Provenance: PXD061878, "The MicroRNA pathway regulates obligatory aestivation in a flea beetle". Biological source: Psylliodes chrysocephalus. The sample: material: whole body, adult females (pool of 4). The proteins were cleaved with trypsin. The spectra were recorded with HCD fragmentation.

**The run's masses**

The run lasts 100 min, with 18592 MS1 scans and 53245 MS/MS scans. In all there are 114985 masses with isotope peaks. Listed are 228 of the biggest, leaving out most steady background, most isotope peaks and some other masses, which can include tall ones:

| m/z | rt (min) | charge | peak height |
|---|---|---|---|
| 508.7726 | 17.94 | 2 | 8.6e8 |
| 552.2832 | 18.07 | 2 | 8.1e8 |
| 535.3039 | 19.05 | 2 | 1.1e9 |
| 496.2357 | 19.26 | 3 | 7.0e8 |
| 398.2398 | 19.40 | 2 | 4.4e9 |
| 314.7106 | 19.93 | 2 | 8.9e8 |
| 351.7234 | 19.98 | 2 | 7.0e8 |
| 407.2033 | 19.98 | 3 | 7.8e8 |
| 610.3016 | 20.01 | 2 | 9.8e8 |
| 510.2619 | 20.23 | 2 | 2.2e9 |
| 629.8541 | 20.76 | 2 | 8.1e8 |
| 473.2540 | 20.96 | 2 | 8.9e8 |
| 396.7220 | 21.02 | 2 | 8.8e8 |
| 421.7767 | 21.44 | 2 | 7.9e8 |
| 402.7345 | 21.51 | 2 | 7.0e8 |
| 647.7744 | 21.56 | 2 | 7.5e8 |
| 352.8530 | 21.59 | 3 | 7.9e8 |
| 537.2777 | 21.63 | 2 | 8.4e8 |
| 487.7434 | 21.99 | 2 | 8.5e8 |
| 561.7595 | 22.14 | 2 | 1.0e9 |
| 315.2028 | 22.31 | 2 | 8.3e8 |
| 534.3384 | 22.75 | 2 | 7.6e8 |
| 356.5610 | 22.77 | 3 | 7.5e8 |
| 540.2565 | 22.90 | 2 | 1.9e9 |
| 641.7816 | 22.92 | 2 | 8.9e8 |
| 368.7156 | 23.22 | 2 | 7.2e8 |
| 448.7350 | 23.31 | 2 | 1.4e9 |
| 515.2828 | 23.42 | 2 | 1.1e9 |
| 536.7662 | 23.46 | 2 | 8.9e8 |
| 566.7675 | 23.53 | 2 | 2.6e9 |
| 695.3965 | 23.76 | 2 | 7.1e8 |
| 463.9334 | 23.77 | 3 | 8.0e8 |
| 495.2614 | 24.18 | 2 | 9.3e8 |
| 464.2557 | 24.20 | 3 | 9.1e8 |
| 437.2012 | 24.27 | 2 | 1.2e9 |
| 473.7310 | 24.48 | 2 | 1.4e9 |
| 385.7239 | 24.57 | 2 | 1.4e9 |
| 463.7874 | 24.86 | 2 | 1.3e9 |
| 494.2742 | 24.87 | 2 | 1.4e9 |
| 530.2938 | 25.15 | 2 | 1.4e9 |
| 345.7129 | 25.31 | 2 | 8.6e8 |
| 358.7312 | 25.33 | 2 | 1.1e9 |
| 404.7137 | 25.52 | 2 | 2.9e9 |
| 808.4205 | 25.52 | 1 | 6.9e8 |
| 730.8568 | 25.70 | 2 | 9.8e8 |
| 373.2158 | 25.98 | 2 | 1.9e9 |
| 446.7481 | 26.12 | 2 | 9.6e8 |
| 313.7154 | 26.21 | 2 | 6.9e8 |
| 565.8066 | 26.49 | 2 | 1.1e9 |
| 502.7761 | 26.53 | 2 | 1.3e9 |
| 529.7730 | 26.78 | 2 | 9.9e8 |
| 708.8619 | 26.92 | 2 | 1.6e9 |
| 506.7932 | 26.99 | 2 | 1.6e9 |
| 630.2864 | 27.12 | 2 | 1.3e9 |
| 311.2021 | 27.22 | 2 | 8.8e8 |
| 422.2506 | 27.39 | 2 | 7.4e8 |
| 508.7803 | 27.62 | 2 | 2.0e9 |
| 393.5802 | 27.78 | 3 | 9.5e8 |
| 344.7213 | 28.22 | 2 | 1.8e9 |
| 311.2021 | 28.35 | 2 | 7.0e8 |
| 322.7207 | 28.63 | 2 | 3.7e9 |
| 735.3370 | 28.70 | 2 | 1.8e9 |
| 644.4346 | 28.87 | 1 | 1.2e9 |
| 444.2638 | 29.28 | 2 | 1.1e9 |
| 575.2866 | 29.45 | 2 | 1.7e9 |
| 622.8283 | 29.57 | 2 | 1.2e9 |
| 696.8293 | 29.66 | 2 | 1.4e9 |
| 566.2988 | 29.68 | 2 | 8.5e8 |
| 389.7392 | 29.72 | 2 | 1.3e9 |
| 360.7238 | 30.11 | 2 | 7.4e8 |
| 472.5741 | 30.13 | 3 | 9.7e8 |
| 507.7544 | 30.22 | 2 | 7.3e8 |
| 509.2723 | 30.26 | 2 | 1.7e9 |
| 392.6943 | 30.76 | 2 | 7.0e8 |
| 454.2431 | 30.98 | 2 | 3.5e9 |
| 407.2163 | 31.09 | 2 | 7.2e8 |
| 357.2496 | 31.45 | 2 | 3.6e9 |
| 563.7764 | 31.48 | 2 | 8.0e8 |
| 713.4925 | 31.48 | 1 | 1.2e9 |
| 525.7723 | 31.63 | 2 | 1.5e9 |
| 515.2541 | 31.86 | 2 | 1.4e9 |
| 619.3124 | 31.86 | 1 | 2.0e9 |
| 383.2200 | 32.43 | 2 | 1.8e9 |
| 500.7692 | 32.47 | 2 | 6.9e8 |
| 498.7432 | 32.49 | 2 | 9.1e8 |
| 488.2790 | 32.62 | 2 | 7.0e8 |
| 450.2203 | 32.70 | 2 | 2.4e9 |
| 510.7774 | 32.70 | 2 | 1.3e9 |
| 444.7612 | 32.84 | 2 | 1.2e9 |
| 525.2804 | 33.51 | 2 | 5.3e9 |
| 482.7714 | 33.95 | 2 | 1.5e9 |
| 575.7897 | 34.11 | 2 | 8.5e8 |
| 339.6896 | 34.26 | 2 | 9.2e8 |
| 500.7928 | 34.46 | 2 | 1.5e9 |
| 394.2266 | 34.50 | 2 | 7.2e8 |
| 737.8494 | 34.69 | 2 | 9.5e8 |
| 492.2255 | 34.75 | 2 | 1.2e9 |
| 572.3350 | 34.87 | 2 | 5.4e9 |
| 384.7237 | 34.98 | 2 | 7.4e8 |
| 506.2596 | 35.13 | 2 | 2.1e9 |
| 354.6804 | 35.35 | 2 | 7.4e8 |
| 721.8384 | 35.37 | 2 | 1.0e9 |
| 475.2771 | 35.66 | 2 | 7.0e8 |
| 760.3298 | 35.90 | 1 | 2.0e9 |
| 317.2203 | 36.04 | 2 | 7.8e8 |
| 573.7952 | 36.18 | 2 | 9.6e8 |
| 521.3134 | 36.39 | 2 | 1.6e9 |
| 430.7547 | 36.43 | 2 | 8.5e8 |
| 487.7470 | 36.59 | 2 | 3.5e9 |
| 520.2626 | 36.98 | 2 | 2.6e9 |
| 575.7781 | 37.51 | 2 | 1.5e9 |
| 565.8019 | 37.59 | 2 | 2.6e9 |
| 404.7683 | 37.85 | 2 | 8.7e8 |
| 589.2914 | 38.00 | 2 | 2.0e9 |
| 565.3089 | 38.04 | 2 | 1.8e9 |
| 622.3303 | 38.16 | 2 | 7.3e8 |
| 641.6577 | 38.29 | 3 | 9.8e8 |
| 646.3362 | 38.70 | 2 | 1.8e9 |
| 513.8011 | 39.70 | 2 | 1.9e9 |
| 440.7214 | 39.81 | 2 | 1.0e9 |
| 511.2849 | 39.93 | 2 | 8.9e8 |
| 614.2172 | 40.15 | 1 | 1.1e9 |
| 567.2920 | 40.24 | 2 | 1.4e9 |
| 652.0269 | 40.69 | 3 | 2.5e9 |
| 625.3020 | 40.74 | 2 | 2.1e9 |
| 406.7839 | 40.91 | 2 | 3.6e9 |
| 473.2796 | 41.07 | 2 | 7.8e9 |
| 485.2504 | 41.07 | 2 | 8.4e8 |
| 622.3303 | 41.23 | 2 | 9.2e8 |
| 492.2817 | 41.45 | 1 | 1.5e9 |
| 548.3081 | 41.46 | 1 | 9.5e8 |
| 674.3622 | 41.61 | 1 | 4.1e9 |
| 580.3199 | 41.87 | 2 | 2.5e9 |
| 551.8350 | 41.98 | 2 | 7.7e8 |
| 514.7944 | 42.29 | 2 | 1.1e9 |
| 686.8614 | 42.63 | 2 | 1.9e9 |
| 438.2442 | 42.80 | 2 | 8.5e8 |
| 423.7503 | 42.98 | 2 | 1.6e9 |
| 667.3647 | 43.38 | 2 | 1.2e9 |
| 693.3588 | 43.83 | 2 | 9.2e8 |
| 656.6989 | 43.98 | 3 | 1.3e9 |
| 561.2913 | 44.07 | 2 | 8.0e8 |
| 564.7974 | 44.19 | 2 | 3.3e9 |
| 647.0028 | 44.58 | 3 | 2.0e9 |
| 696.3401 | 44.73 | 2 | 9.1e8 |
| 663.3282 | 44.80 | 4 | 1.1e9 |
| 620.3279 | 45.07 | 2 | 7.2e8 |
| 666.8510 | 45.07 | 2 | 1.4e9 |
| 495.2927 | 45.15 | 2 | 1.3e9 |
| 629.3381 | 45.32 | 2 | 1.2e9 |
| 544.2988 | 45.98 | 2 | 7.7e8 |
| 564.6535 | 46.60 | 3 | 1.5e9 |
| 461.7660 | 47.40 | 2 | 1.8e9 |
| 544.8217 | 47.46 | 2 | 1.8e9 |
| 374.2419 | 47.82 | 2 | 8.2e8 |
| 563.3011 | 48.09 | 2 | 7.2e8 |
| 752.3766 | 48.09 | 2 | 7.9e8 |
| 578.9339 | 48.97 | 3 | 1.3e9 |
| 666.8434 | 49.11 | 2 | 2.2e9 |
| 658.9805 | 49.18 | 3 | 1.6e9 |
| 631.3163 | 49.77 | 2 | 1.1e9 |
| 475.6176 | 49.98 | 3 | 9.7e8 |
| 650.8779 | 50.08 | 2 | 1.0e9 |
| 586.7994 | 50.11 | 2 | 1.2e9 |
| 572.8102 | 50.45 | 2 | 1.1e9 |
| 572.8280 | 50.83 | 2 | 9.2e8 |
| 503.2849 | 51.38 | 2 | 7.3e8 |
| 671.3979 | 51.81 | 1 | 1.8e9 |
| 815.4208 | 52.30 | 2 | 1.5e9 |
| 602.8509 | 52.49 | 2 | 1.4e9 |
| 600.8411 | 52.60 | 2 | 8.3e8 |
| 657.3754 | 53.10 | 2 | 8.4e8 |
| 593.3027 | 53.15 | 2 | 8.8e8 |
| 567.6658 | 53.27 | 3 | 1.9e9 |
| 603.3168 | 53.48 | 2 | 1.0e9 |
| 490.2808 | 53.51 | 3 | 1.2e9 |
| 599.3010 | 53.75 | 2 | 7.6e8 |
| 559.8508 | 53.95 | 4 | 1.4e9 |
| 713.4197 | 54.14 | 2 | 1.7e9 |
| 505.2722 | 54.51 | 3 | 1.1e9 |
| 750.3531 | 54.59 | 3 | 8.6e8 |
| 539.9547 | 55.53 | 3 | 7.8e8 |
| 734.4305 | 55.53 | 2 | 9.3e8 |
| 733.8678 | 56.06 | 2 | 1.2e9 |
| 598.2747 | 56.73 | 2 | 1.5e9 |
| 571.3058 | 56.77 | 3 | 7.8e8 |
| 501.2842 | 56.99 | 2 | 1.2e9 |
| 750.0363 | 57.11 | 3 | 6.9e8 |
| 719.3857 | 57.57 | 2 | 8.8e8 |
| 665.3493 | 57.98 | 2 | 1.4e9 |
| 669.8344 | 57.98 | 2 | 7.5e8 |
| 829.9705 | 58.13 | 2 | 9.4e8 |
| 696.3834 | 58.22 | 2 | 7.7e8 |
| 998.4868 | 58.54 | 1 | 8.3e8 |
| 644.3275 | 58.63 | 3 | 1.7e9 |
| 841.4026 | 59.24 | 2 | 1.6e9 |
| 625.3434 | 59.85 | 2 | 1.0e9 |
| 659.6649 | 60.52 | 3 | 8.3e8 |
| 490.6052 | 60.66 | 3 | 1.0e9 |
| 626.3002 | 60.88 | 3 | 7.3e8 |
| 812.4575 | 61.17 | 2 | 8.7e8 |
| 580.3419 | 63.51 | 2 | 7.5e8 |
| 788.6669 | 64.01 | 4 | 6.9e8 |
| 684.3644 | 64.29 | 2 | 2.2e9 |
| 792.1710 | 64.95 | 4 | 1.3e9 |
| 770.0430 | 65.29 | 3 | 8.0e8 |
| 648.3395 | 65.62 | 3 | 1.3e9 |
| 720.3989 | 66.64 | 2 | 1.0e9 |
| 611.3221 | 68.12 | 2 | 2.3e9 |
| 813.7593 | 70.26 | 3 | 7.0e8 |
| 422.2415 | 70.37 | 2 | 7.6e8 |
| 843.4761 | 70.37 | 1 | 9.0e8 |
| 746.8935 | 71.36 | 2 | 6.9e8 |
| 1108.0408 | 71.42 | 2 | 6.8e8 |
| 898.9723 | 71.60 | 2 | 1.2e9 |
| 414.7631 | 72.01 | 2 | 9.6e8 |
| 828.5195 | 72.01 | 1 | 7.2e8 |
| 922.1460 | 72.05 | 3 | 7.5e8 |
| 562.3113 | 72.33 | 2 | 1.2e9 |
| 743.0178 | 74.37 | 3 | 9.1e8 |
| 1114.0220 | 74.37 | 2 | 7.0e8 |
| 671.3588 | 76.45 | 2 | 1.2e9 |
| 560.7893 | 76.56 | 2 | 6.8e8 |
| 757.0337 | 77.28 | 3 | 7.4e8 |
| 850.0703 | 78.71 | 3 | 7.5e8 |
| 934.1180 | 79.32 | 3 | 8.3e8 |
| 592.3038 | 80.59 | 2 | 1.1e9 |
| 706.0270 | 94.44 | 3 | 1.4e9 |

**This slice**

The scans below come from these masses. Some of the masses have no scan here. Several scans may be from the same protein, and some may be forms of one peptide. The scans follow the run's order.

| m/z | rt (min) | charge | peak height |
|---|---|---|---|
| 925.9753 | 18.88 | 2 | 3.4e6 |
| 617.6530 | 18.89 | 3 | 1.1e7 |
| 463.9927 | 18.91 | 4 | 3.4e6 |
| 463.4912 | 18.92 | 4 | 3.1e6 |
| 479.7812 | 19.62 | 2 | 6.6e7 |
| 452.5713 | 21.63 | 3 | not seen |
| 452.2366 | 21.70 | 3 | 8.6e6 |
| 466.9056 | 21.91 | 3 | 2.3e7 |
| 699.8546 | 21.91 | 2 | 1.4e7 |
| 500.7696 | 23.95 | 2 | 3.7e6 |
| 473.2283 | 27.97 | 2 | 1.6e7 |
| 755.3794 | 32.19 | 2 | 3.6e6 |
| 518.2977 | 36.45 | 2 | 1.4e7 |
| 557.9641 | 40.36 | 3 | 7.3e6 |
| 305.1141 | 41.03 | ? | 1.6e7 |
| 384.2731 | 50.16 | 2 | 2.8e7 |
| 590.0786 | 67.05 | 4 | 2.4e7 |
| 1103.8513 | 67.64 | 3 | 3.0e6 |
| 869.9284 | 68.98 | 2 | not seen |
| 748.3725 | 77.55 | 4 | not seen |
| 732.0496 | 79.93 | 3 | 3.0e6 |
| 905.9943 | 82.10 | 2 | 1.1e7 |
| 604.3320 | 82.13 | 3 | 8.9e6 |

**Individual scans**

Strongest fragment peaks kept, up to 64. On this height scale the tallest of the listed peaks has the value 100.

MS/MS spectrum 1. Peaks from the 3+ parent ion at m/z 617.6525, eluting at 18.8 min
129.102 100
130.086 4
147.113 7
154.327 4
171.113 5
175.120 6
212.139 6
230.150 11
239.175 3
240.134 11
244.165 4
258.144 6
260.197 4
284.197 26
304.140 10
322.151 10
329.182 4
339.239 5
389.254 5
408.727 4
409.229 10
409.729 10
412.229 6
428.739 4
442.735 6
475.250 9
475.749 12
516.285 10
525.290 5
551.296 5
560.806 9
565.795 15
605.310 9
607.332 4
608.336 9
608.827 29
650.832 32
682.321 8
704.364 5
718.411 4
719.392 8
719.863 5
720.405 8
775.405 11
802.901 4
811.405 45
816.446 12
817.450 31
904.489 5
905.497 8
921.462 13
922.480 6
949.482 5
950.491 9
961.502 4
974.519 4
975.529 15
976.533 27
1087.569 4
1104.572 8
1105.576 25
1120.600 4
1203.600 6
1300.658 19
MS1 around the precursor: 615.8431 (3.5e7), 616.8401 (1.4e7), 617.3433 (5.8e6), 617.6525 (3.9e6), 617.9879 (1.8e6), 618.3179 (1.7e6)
Proposed peptide: TKPSHPPTSEMVNNAIK
Reliability: 0.90
From: H15 domain-containing protein (PSYICH_LOCUS8053, A0A9P0CQA8)
Ions assigned:
129.102,y1-H2O+
130.086,y1-NH3+
147.113,y1+
212.139,b2-H2O+
230.150,b2+
260.197,y2+
551.296,b5+
650.832,y12++
811.405,y15++
1203.600,y11+
1300.658,y12+

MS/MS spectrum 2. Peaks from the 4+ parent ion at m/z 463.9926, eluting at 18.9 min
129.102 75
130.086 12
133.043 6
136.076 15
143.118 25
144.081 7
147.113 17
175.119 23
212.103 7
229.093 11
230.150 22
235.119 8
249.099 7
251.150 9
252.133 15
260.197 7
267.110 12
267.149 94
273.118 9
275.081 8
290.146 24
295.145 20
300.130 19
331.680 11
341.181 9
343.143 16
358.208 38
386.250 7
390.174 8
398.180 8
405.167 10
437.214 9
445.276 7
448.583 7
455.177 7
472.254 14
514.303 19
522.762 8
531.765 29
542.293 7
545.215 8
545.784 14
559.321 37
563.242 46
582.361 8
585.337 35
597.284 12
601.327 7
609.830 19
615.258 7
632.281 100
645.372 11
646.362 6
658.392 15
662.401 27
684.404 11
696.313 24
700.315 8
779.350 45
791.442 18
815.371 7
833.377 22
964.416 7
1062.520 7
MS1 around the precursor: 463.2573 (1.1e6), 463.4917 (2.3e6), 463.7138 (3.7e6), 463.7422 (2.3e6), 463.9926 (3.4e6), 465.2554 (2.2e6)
Proposed peptide: TKPSHPPTSEMVNNAIK via the M+2 peak
Reliability: 0.90
From: H15 domain-containing protein (PSYICH_LOCUS8053, A0A9P0CQA8)
Ions assigned:
129.102,y1-H2O+
130.086,y1-NH3+
147.113,y1+
230.150,b2+
260.197,y2+
300.130,internal NNA
445.276,y4+
522.762,b10-H2O++
531.765,b10++
542.293,y5-NH3+
559.321,y5+
597.284,b11++
658.392,y6+
1062.520,b10+

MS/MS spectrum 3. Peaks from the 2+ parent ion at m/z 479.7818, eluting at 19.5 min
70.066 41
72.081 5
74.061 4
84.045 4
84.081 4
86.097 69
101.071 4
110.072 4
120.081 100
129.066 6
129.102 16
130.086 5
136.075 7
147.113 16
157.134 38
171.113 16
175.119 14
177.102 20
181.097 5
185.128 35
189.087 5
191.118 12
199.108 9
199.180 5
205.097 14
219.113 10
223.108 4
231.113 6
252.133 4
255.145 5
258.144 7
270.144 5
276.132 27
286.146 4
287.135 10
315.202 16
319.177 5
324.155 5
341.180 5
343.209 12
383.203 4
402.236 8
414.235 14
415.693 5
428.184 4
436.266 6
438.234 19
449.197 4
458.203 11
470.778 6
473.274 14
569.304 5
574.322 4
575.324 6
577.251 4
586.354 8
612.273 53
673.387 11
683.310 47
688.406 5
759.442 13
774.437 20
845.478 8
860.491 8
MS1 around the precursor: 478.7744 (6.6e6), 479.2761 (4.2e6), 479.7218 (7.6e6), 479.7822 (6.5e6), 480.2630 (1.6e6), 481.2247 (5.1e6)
Proposed peptide: IATSIASPAK
Reliability: 0.99
From: H15 domain-containing protein (PSYICH_LOCUS8053, A0A9P0CQA8)
Ions assigned:
70.066,immonium P
74.061,immonium T
84.081,immonium K-NH3
86.097,immonium L/I
129.102,y1-H2O+
130.086,y1-NH3+
147.113,y1+
157.134,a2+
185.128,b2+
315.202,y3+
402.236,y4+
414.235,y9-H2O++
470.778,p-H2O++
473.274,y5+
586.354,y6+
673.387,y7+
774.437,y8+
845.478,y9+

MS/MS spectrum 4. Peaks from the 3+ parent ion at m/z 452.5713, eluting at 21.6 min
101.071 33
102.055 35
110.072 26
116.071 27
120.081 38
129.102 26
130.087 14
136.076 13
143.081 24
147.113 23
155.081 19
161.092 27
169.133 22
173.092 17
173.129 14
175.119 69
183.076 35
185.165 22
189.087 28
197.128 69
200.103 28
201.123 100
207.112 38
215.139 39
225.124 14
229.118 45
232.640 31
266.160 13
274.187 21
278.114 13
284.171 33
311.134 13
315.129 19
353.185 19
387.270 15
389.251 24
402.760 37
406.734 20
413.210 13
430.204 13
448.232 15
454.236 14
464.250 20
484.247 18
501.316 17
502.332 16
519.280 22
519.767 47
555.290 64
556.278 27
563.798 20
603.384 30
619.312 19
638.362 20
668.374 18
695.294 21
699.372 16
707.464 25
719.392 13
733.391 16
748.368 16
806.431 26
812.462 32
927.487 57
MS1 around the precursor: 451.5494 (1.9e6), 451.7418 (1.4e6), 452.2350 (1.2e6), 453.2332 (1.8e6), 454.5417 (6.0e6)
Proposed peptide: STELQQIAAEHK via the M+1 peak
Reliability: 0.99
From: C-factor (PSYICH_LOCUS8435, A0A9P0CYM2)
Ions assigned:
101.071,immonium Q
102.055,immonium E
110.072,immonium H
129.102,y1-H2O+
130.087,y1-NH3+
147.113,y1+
161.092,a2+
189.087,b2+
207.112,y3++
266.160,y2-H2O+
284.171,y2+
413.210,y3+
454.236,y8-NH3++
484.247,y4+
555.290,y5+
668.374,y6+

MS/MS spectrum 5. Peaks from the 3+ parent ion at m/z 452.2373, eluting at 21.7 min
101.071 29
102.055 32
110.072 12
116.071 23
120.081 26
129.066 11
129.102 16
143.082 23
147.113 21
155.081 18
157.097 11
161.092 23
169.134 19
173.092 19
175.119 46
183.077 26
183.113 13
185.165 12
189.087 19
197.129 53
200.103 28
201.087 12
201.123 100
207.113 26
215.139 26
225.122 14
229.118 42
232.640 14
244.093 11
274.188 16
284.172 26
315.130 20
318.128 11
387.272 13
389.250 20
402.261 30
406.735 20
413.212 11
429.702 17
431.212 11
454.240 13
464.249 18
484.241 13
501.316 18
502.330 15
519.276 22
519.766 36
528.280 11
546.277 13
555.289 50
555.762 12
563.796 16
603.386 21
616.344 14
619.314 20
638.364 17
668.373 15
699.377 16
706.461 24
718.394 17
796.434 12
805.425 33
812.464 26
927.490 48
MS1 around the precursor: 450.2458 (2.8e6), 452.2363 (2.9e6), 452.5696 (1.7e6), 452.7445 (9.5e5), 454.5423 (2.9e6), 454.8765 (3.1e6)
Proposed peptide: STELQQIAAEHK
Reliability: 0.99
From: C-factor (PSYICH_LOCUS8435, A0A9P0CYM2)
Ions assigned:
101.071,immonium Q
102.055,immonium E
110.072,immonium H
129.102,y1-H2O+
147.113,y1+
161.092,a2+
189.087,b2+
207.113,y3++
284.172,y2+
318.128,b3+
413.212,y3+
431.212,b4+
454.240,y8-NH3++
555.289,y5+
668.373,y6+
796.434,y7+

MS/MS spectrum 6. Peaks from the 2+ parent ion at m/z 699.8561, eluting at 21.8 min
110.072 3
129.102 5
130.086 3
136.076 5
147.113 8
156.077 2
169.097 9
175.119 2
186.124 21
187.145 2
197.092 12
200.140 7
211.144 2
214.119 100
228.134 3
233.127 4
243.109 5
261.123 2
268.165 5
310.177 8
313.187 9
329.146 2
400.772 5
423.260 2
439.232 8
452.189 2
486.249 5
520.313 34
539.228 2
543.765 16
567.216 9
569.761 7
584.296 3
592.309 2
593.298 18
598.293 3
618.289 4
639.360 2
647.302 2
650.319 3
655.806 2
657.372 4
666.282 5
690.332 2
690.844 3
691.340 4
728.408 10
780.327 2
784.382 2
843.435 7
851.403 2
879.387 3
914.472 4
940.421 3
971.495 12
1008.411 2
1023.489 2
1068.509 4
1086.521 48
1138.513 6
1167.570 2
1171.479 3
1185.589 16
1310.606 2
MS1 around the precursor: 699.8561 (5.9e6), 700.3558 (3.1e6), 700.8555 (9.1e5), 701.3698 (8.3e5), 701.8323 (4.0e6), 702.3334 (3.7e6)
Proposed peptide: VNVN[Deamidated]GADAHPLYK
Reliability: 0.99
From: Glutathione peroxidase (PSYICH_LOCUS2376, A0A9P0CMV6)
Ions assigned:
110.072,immonium H
129.102,y1-H2O+
130.086,y1-NH3+
136.076,immonium Y
147.113,y1+
186.124,a2+
197.092,b2-NH3+
211.144,internal PL
214.119,b2+
310.177,y2+
313.187,b3+
329.146,internal NVN[Deamidated]
423.260,y3+
486.249,y9++
520.313,y4+
543.765,y10++
584.296,y11-H2O++
593.298,y11++
618.289,b12-NH3++
650.319,y12++
657.372,y5+
690.844,p-H2O++
691.340,p-NH3++
728.408,y6+
843.435,y7+
851.403,a9+
879.387,b9+
914.472,y8+
971.495,y9+
1068.509,y10-H2O+
1086.521,y10+
1167.570,y11-H2O+
1185.589,y11+

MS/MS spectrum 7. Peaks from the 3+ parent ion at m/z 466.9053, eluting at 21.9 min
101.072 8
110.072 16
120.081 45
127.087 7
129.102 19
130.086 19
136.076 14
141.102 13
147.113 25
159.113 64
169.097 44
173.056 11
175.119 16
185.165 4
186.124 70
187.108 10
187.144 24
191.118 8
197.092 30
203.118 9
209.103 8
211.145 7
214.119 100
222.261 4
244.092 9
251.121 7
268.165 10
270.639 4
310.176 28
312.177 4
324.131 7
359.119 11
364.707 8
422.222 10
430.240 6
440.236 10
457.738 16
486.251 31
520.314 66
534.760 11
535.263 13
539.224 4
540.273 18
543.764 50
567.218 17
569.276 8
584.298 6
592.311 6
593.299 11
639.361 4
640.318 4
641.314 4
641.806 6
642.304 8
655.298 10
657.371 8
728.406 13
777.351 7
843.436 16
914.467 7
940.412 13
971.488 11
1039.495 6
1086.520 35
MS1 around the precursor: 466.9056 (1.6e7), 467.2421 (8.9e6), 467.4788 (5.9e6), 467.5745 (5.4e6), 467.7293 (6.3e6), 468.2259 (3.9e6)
The same neutral mass as scan 6, at another charge and at about the same time. The peaks in common include that scan's y6+, y7+, y8+, y9+, y9++, y10+, y10++ and y11++.
Proposed peptide: VNVN[Deamidated]GADAHPLYK
Reliability: 0.99
From: Glutathione peroxidase (PSYICH_LOCUS2376, A0A9P0CMV6)
Ions assigned:
110.072,immonium H
129.102,y1-H2O+
130.086,y1-NH3+
136.076,immonium Y
147.113,y1+
173.056,internal N[Deamidated]G
186.124,a2+
197.092,b2-NH3+
209.103,internal AH
211.145,internal PL
214.119,b2+
244.092,internal N[Deamidated]GA
310.176,y2+
324.131,internal DAH
359.119,internal N[Deamidated]GAD
364.707,y6++
422.222,y7++
457.738,y8++
486.251,y9++
520.314,y4+
534.760,y10-H2O++
535.263,y10-H2O++ isotope
543.764,y10++
584.298,y11-H2O++
593.299,y11++
641.314,y12-H2O++
641.806,y12-NH3++
642.304,y12-NH3++ isotope
657.371,y5+
728.406,y6+
843.436,y7+
914.467,y8+
971.488,y9+
1086.520,y10+

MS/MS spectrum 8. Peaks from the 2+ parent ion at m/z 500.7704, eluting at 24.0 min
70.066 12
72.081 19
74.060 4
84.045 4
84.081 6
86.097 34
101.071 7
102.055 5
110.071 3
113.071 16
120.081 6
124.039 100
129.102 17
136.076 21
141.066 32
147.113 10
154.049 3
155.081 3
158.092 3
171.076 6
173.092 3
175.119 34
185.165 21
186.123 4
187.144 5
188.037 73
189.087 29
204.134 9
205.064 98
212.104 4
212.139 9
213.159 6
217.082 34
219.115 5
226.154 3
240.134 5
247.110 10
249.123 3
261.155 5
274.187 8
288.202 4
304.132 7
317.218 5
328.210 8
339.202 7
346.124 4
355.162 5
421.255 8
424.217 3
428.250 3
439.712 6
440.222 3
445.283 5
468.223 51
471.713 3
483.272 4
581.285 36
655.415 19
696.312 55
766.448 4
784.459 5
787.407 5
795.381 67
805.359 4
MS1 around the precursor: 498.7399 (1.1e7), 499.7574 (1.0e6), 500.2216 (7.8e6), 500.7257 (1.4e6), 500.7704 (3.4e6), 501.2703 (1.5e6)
Proposed peptide: SEEPIQLGK
Reliability: 0.99
From: Caprin-1 dimerization domain-containing protein (PSYICH_LOCUS4704, A0A9P0G6I3)
Ions assigned:
70.066,immonium P
84.045,immonium E-H2O
84.081,immonium K-NH3
86.097,immonium L/I
101.071,immonium Q
102.055,immonium E
129.102,y1-H2O+
147.113,y1+
186.123,y2-H2O+
189.087,a2+
204.134,y2+
217.082,b2+
317.218,y3+
328.210,y6++
346.124,b3+
428.250,y4-NH3+
655.415,y6+
766.448,y7-H2O+
784.459,y7+
Further peaks fit a co-eluting peptide: GM[Oxidation]VDC[Carbamidomethyl]FVR (2+), giving y1+ 175.119, b2+ 205.064, y2+ 274.187, b3+ 304.132, y3+ 421.255, y4+ 581.285, y5+ 696.312, y6+ 795.381

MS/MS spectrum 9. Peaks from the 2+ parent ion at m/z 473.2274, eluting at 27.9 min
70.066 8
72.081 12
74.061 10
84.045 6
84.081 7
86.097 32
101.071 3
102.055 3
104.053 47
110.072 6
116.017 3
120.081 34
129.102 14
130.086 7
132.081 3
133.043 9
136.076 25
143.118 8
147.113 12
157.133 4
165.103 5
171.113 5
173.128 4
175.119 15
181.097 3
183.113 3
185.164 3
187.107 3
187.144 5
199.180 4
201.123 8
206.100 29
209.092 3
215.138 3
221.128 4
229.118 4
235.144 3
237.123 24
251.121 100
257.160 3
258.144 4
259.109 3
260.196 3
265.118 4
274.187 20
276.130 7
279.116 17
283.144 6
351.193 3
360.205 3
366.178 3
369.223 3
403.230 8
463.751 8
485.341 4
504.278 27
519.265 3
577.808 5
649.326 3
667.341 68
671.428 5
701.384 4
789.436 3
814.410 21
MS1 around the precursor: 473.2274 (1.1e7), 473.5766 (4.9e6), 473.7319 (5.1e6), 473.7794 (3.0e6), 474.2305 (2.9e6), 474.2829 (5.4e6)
Proposed peptide: MFYTEVR
Reliability: 0.99
From: Peptidase M24 domain-containing protein (PSYICH_LOCUS6878, A0A9P0GDS9)
Ions assigned:
72.081,immonium V
74.061,immonium T
84.045,immonium E-H2O
102.055,immonium E
104.053,immonium M
120.081,immonium F
136.076,immonium Y
175.119,y1+
201.123,internal EV-CO
229.118,internal EV
237.123,internal YT-CO
251.121,a2+
257.160,y2-NH3+
265.118,internal YT
274.187,y2+
279.116,b2+
403.230,y3+
504.278,y4+
649.326,y5-H2O+
667.341,y5+
814.410,y6+

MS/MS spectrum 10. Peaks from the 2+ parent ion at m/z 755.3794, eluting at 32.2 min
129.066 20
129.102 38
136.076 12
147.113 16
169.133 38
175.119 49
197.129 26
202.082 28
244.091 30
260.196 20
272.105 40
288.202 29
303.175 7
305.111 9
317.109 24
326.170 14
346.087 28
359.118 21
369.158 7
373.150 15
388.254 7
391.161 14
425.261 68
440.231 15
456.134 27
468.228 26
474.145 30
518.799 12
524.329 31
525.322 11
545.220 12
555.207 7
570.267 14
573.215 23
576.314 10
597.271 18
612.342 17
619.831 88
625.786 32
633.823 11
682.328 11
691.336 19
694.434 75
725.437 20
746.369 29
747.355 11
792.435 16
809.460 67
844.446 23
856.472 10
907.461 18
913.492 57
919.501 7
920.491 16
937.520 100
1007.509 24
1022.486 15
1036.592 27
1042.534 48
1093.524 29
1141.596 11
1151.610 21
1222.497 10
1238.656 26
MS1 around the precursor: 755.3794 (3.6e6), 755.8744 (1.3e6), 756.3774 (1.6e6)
Proposed peptide: C[Pyro-carbamidomethyl]KPVEGMLSHQLK
Reliability: 0.75
Lower-ranked matches: something else (0.25)
From: Peptidase M24 domain-containing protein (PSYICH_LOCUS6878, A0A9P0GDS9), if the peptide is right
Ions assigned:
129.102,y1-H2O+
147.113,y1+
260.196,y2+
272.105,b2+
326.170,internal PVE
369.158,b3+
388.254,y3+
440.231,a4+
468.228,b4+
597.271,b5+
612.342,y5+
619.831,y11++
625.786,b11++
682.328,b12++
725.437,y6+
746.369,p-H2O++
856.472,y7+
913.492,y8+
1042.534,y9+
1141.596,y10+
1238.656,y11+

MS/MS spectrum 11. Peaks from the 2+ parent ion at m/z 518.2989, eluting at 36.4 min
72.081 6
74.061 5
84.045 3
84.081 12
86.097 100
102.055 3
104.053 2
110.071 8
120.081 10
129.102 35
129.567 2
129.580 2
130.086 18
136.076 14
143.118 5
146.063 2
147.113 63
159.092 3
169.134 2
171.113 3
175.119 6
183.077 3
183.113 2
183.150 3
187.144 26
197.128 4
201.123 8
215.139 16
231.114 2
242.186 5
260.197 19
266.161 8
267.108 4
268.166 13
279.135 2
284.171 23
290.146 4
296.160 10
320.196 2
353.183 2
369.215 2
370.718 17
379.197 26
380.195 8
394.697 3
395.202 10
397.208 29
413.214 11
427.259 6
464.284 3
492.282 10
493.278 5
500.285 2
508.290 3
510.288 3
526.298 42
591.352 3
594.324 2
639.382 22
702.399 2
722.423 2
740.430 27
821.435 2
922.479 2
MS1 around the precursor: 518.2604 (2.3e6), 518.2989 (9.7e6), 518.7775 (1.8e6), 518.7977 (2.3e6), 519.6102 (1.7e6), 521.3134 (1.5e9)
Proposed peptide: [Gln->pyro-Glu]-QAITIIEHK
Reliability: 0.90
From: Caprin-1 dimerization domain-containing protein (PSYICH_LOCUS4704, A0A9P0G6I3)
Ions assigned:
74.061,immonium T
84.045,a1+
84.081,immonium K-NH3
86.097,immonium L/I
102.055,immonium E
110.071,immonium H
129.102,y1-H2O+
130.086,y1-NH3+
147.113,y1+
183.077,b2+
187.144,internal IT-CO
197.128,internal IT-H2O
215.139,internal IT
266.161,y2-H2O+
267.108,internal EH
268.166,a3+
279.135,b3-NH3+
284.171,y2+
296.160,b3+
320.196,y5++
369.215,a4+
370.718,y6++
379.197,b4-H2O+
380.195,internal IEH
395.202,y3-H2O+
397.208,b4+
413.214,y3+
427.259,y7++
492.282,b5-H2O+
493.278,internal IIEH
508.290,y4-H2O+
510.288,b5+
526.298,y4+
639.382,y5+
722.423,y6-H2O+
740.430,y6+

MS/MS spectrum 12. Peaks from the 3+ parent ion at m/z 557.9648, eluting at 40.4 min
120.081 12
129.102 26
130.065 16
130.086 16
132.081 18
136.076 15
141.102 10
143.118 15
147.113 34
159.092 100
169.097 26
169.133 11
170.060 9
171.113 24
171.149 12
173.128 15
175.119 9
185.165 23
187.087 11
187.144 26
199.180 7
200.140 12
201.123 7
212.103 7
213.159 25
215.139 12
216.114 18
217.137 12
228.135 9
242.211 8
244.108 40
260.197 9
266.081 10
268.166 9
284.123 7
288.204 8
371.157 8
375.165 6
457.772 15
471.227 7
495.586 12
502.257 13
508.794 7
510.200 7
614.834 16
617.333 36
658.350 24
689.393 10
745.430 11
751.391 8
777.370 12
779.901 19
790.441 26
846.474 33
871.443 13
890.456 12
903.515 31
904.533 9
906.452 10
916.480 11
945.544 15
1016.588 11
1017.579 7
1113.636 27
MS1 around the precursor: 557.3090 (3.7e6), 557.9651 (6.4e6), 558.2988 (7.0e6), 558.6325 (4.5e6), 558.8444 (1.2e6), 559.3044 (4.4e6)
Proposed peptide: LGWSDPAVTKPMLEK
Reliability: 0.75
Lower-ranked matches: something else (0.25)
Ions assigned:
129.102,y1-H2O+
130.086,y1-NH3+
143.118,a2+
147.113,y1+
159.092,immonium W
171.113,b2+
268.166,internal PAV
284.123,internal DPA
371.157,internal SDPA
471.227,internal PMLE
508.794,y9++
614.834,y11++
617.333,y5+
658.350,y12++
745.430,y6+
751.391,y13++
779.901,y14++
846.474,y7+
945.544,y8+
1016.588,y9+
1113.636,y10+

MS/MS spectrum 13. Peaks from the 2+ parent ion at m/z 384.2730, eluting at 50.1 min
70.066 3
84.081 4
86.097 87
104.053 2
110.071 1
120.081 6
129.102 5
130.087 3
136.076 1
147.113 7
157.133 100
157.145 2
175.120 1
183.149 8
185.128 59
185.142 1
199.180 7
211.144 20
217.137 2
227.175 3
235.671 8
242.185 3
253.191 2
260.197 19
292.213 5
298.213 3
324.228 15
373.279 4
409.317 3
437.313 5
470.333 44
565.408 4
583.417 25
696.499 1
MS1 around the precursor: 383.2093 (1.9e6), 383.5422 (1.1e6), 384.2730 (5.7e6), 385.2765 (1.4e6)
Proposed peptide: ALLPLLK
Reliability: 0.98
From: C-factor (PSYICH_LOCUS8435, A0A9P0CYM2)
Ions assigned:
70.066,immonium P
84.081,immonium K-NH3
86.097,immonium L/I
129.102,y1-H2O+
130.087,y1-NH3+
147.113,y1+
157.133,a2+
183.149,internal LP-CO
185.128,b2+
199.180,internal LL-CO
211.144,internal LP
227.175,internal LL
235.671,y4++
242.185,y2-H2O+
260.197,y2+
292.213,y5++
298.213,b3+
324.228,internal LLP
373.279,y3+
437.313,internal LLPL
470.333,y4+
583.417,y5+
696.499,y6+

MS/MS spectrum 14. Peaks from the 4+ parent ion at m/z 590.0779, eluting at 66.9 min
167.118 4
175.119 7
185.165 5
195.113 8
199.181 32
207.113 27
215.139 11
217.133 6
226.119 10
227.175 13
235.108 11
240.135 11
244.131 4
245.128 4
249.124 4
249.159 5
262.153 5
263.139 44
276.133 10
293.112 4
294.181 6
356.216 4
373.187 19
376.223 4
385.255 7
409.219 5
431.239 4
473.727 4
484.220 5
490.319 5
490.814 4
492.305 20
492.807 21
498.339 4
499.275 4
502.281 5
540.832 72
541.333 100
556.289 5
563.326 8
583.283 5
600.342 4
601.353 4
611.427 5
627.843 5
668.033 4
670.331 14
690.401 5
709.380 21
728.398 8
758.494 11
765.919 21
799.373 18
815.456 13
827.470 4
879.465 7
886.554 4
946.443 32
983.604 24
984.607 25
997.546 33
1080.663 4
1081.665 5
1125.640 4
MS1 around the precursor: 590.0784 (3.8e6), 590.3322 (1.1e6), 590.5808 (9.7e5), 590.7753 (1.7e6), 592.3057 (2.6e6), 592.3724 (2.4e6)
Proposed peptide: LIEPFQVLYEKPGELVAHFK
Reliability: 0.99
From: Peptidase M24 domain-containing protein (PSYICH_LOCUS6878, A0A9P0GDS9)
Ions assigned:
199.181,a2+
227.175,b2+
294.181,y2+
356.216,b3+
373.187,internal PFQ
376.223,internal VLY
431.239,y3+
499.275,y9++
502.281,y4+
563.326,y10++
600.342,b5+
601.353,y5+
627.843,y11++
668.033,y17+++
709.380,y12++
728.398,b6+
765.919,y13++
815.456,y14++
827.470,b7+
879.465,y15++
997.546,y9+
1125.640,y10+

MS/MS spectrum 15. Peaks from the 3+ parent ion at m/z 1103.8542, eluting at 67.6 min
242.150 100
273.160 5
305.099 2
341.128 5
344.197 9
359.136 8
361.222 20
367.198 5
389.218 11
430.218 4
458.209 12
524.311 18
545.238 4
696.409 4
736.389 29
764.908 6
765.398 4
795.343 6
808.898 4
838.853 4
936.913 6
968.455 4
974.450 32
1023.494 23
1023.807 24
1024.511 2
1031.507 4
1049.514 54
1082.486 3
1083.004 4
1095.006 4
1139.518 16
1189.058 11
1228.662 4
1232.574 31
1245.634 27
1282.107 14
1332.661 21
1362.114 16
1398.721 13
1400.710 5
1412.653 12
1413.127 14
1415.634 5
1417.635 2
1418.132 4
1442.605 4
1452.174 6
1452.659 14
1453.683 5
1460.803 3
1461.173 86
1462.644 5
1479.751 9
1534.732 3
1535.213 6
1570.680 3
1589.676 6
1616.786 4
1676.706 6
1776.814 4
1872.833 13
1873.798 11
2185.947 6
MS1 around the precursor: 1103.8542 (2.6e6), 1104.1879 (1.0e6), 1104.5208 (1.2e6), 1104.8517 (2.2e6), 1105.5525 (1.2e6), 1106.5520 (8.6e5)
Proposed peptide: GIAFPTC[Carbamidomethyl]VSVNNC[Carbamidomethyl]IC[Carbamidomethyl]HFSPVPSEPDYTLK
Reliability: 0.99
From: Peptidase M24 domain-containing protein (PSYICH_LOCUS6878, A0A9P0GDS9)
Ions assigned:
242.150,b3+
341.128,internal PTC[Carbamidomethyl]-H2O
359.136,internal PTC[Carbamidomethyl]
361.222,a4+
389.218,b4+
458.209,internal PTC[Carbamidomethyl]V
524.311,y4+
545.238,internal PTC[Carbamidomethyl]VS
736.389,y6+
808.898,y14++
1031.507,y9-H2O+
1049.514,y9+
1082.486,y18++
1139.518,y19++
1189.058,y20++
1232.574,y21++
1245.634,y11+
1282.107,y22++
1332.661,y12+
1362.114,y23++
1412.653,y24++
1452.174,y25-H2O++
1452.659,y25-NH3++
1461.173,y25++
1479.751,y13+
1616.786,y14+
1676.706,b15-NH3+
1776.814,y15+

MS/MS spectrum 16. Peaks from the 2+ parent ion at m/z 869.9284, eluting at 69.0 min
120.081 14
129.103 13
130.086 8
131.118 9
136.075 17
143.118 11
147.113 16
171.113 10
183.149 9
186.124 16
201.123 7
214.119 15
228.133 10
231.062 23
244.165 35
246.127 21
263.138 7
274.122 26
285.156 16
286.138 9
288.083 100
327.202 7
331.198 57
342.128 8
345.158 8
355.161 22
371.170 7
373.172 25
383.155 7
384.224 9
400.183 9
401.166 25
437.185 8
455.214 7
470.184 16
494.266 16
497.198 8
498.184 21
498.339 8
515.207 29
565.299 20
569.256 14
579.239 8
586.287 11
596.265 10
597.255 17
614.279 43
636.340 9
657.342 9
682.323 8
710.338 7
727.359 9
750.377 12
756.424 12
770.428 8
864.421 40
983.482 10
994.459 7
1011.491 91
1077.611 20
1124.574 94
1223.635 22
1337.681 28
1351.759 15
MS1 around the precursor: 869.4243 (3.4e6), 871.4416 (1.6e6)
Proposed peptide: DDGLNVLFNNAAYSPK via the M+1 peak
Reliability: 0.99
From: C-factor (PSYICH_LOCUS8435, A0A9P0CYM2)
Ions assigned:
120.081,immonium F
129.103,y1-H2O+
130.086,y1-NH3+
136.075,immonium Y
143.118,internal GL-CO
147.113,y1+
171.113,internal GL
186.124,internal NV-CO
214.119,internal NV
228.133,internal LN
231.062,b2+
244.165,y2+
285.156,internal GLN
286.138,internal DGL
288.083,b3+
327.202,internal LNV
331.198,y3+
371.170,internal NNAA
373.172,a4+
383.155,b4-H2O+
384.224,internal GLNV
400.183,internal DGLN
401.166,b4+
494.266,y4+
497.198,b5-H2O+
498.184,b5-NH3+
515.207,b5+
565.299,y5+
586.287,a6+
596.265,b6-H2O+
597.255,b6-NH3+
614.279,b6+
636.340,y6+
710.338,b7-NH3+
727.359,b7+
750.377,y7+
864.421,y8+
994.459,y9-NH3+
1011.491,y9+
1124.574,y10+
1223.635,y11+
1337.681,y12+

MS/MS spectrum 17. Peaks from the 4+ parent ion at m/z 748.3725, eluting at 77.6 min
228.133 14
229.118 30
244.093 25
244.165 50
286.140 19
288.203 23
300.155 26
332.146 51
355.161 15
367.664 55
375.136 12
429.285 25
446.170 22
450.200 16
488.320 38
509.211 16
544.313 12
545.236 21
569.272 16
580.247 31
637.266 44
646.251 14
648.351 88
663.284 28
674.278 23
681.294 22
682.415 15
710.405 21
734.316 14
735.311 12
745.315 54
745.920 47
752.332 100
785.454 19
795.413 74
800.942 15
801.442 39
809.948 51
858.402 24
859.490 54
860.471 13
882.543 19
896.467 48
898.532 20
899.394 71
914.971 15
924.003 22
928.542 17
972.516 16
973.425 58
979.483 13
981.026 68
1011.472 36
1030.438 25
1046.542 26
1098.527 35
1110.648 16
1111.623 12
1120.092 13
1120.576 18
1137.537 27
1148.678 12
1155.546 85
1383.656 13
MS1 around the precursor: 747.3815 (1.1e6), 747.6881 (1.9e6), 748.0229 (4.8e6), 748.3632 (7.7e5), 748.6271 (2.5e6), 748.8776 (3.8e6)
Proposed peptide: HEAGNATAFMNEVQAAAEHLLAAVDGKPK
Reliability: 0.99
From: Caprin-1 dimerization domain-containing protein (PSYICH_LOCUS4704, A0A9P0G6I3)
Ions assigned:
228.133,internal VQ
229.118,internal EV
244.093,internal NE
244.165,y2+
332.146,b7-H2O++
367.664,b8-H2O++
375.136,internal MNE
429.285,y4+
450.200,b9++
509.211,b5+
544.313,y5+
580.247,b6+
637.266,b12++
663.284,b7-H2O+
681.294,b7+
710.405,y14++
734.316,b8-H2O+
735.311,b8-NH3+
745.920,y15++
752.332,b8+
785.454,y8+
800.942,y16-H2O++
801.442,y16-NH3++
809.948,y16++
859.490,y17++
898.532,y9+
899.394,b9+
924.003,y18++
972.516,y19-NH3++
981.026,y19++
1030.438,b10+
1046.542,y20++
1120.092,y21++
1148.678,y11+
Further peaks fit a co-eluting peptide: VGEC[Carbamidomethyl]VEAIDLGSDTFC[Carbamidomethyl]SLIR (3+), giving b3+ 286.140, y2+ 288.203, b4+ 446.170, y4+ 488.320, b5+ 545.236, y5+ 648.351, b6+ 674.278, b7+ 745.315, y6+ 795.413, b8+ 858.402, y7+ 896.467, b9+ 973.425, y9+ 1098.527, y10+ 1155.546, y12+ 1383.656

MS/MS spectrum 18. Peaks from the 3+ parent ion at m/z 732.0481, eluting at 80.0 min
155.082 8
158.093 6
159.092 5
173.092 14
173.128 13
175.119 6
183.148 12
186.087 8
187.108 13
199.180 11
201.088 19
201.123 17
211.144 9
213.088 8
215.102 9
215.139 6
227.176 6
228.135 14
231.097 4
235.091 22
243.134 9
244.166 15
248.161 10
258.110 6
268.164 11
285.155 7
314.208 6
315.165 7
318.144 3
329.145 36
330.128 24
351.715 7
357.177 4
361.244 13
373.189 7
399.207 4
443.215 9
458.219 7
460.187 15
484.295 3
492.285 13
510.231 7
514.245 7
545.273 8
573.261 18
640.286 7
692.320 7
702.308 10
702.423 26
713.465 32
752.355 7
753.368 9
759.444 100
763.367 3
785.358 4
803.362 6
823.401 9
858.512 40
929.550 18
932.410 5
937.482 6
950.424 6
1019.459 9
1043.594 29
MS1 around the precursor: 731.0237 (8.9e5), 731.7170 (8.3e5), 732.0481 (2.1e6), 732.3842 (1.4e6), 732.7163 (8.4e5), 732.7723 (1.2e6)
Proposed peptide: AEQMLETFSINAVGPLMLTK via the M+1 peak
Reliability: 0.99
From: C-factor (PSYICH_LOCUS8435, A0A9P0CYM2)
Ions assigned:
155.082,internal GP
158.093,internal NA-CO
173.092,a2+
173.128,internal SI-CO
183.148,internal PL-CO
186.087,internal NA
201.088,b2+
201.123,internal SI
211.144,internal PL
213.088,internal ET-H2O
215.139,internal LT
228.135,internal IN
231.097,internal ET
243.134,internal LE
248.161,y2+
258.110,internal EQ
268.164,internal GPL
285.155,internal NAV
315.165,internal SIN
329.145,b3+
351.715,y6++
361.244,y3+
373.189,internal QML
399.207,internal GPLM
460.187,b4+
492.285,y4+
702.308,b6+
702.423,y6+
759.444,y7+
785.358,b7-H2O+
803.362,b7+
858.512,y8+
929.550,y9+
950.424,b8+
1019.459,b9-H2O+
1043.594,y10+

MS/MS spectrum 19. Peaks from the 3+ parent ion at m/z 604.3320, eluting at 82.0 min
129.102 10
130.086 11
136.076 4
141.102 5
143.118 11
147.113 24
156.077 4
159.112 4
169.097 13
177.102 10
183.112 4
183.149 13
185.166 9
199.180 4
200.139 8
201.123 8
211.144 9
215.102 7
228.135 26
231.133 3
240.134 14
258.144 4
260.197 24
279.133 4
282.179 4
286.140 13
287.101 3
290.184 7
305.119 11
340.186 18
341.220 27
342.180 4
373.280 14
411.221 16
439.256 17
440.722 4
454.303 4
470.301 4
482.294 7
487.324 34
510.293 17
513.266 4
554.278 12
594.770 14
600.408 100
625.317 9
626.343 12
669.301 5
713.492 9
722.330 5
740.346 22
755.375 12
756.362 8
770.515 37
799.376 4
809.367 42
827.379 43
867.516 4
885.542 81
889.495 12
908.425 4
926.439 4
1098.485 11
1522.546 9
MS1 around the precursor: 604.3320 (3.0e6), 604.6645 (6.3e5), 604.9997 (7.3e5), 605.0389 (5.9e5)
Proposed peptide: APIEVDDSVDGIINLLK
Reliability: 0.98
From: C-factor (PSYICH_LOCUS8435, A0A9P0CYM2)
Ions assigned:
129.102,y1-H2O+
130.086,y1-NH3+
141.102,a2+
147.113,y1+
169.097,b2+
183.149,internal PI-CO
200.139,internal IN-CO
211.144,internal PI
215.102,internal VD
228.135,internal IN
260.197,y2+
282.179,b3+
286.140,internal DGI
340.186,internal PIE
341.220,internal IIN
373.280,y3+
411.221,b4+
439.256,internal PIEV
454.303,internal IINL
470.301,y4-NH3+
482.294,a5+
487.324,y4+
510.293,b5+
554.278,internal PIEVD
600.408,y5+
625.317,b6+
713.492,y6+
722.330,b7-H2O+
740.346,b7+
770.515,y7+
809.367,b8-H2O+
827.379,b8+
885.542,y8+
908.425,b9-H2O+
926.439,b9+
1098.485,b11+

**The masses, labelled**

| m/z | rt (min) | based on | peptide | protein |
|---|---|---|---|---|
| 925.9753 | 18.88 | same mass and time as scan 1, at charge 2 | TKPSHPPTSEMVNNAIK | H15 domain-containing protein (A0A9P0CQA8) |
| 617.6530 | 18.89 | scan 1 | TKPSHPPTSEMVNNAIK | H15 domain-containing protein (A0A9P0CQA8) |
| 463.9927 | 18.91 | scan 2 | TKPSHPPTSEMVNNAIK via the M+2 peak | H15 domain-containing protein (A0A9P0CQA8) |
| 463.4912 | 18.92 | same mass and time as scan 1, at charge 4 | TKPSHPPTSEMVNNAIK | H15 domain-containing protein (A0A9P0CQA8) |
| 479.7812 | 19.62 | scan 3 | IATSIASPAK | H15 domain-containing protein (A0A9P0CQA8) |
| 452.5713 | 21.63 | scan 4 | STELQQIAAEHK via the M+1 peak | C-factor (A0A9P0CYM2) |
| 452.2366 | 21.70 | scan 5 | STELQQIAAEHK | C-factor (A0A9P0CYM2) |
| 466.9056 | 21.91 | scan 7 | VNVN[Deamidated]GADAHPLYK | Glutathione peroxidase (A0A9P0CMV6) |
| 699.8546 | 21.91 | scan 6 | VNVN[Deamidated]GADAHPLYK | Glutathione peroxidase (A0A9P0CMV6) |
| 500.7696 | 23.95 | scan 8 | SEEPIQLGK | Caprin-1 dimerization domain-containing protein (A0A9P0G6I3) |
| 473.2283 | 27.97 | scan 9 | MFYTEVR | Peptidase M24 domain-containing protein (A0A9P0GDS9) |
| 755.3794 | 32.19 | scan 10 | C[Pyro-carbamidomethyl]KPVEGMLSHQLK (uncertain) | Peptidase M24 domain-containing protein (A0A9P0GDS9), if the peptide is right |
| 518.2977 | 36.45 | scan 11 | [Gln->pyro-Glu]-QAITIIEHK | Caprin-1 dimerization domain-containing protein (A0A9P0G6I3) |
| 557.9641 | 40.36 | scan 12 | LGWSDPAVTKPMLEK (uncertain) | - |
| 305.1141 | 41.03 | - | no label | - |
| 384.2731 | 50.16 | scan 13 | ALLPLLK | C-factor (A0A9P0CYM2) |
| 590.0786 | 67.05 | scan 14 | LIEPFQVLYEKPGELVAHFK | Peptidase M24 domain-containing protein (A0A9P0GDS9) |
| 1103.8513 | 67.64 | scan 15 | GIAFPTC[Carbamidomethyl]VSVNNC[Carbamidomethyl]IC[Carbamidomethyl]HFSPVPSEPDYTLK | Peptidase M24 domain-containing protein (A0A9P0GDS9) |
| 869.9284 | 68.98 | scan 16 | DDGLNVLFNNAAYSPK via the M+1 peak | C-factor (A0A9P0CYM2) |
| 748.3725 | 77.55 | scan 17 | HEAGNATAFMNEVQAAAEHLLAAVDGKPK | Caprin-1 dimerization domain-containing protein (A0A9P0G6I3) |
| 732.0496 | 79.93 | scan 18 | AEQMLETFSINAVGPLMLTK via the M+1 peak | C-factor (A0A9P0CYM2) |
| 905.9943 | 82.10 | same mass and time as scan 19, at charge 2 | APIEVDDSVDGIINLLK | C-factor (A0A9P0CYM2) |
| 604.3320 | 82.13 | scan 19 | APIEVDDSVDGIINLLK | C-factor (A0A9P0CYM2) |

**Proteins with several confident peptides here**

- Scans 1, 2 and 3: 2 peptides of H15 domain-containing protein (PSYICH_LOCUS8053, A0A9P0CQA8). These scans cover residues 36-52 and 189-198 of its 243 residues.
- Scans 4, 5, 13, 16, 18 and 19: 5 peptides of C-factor (PSYICH_LOCUS8435, A0A9P0CYM2). These scans cover residues 41-52, 80-95, 104-130 and 211-227 of its 247 residues.
- Scans 8, 11 and 17: 3 peptides of Caprin-1 dimerization domain-containing protein (PSYICH_LOCUS4704, A0A9P0G6I3). These scans cover residues 31-39, 172-200 and 427-435 of its 484 residues.
- Scans 9, 14 and 15: 3 peptides of Peptidase M24 domain-containing protein (PSYICH_LOCUS6878, A0A9P0GDS9). These scans cover residues 73-101, 263-269 and 300-319 of its 388 residues. Scan 10 may belong here too.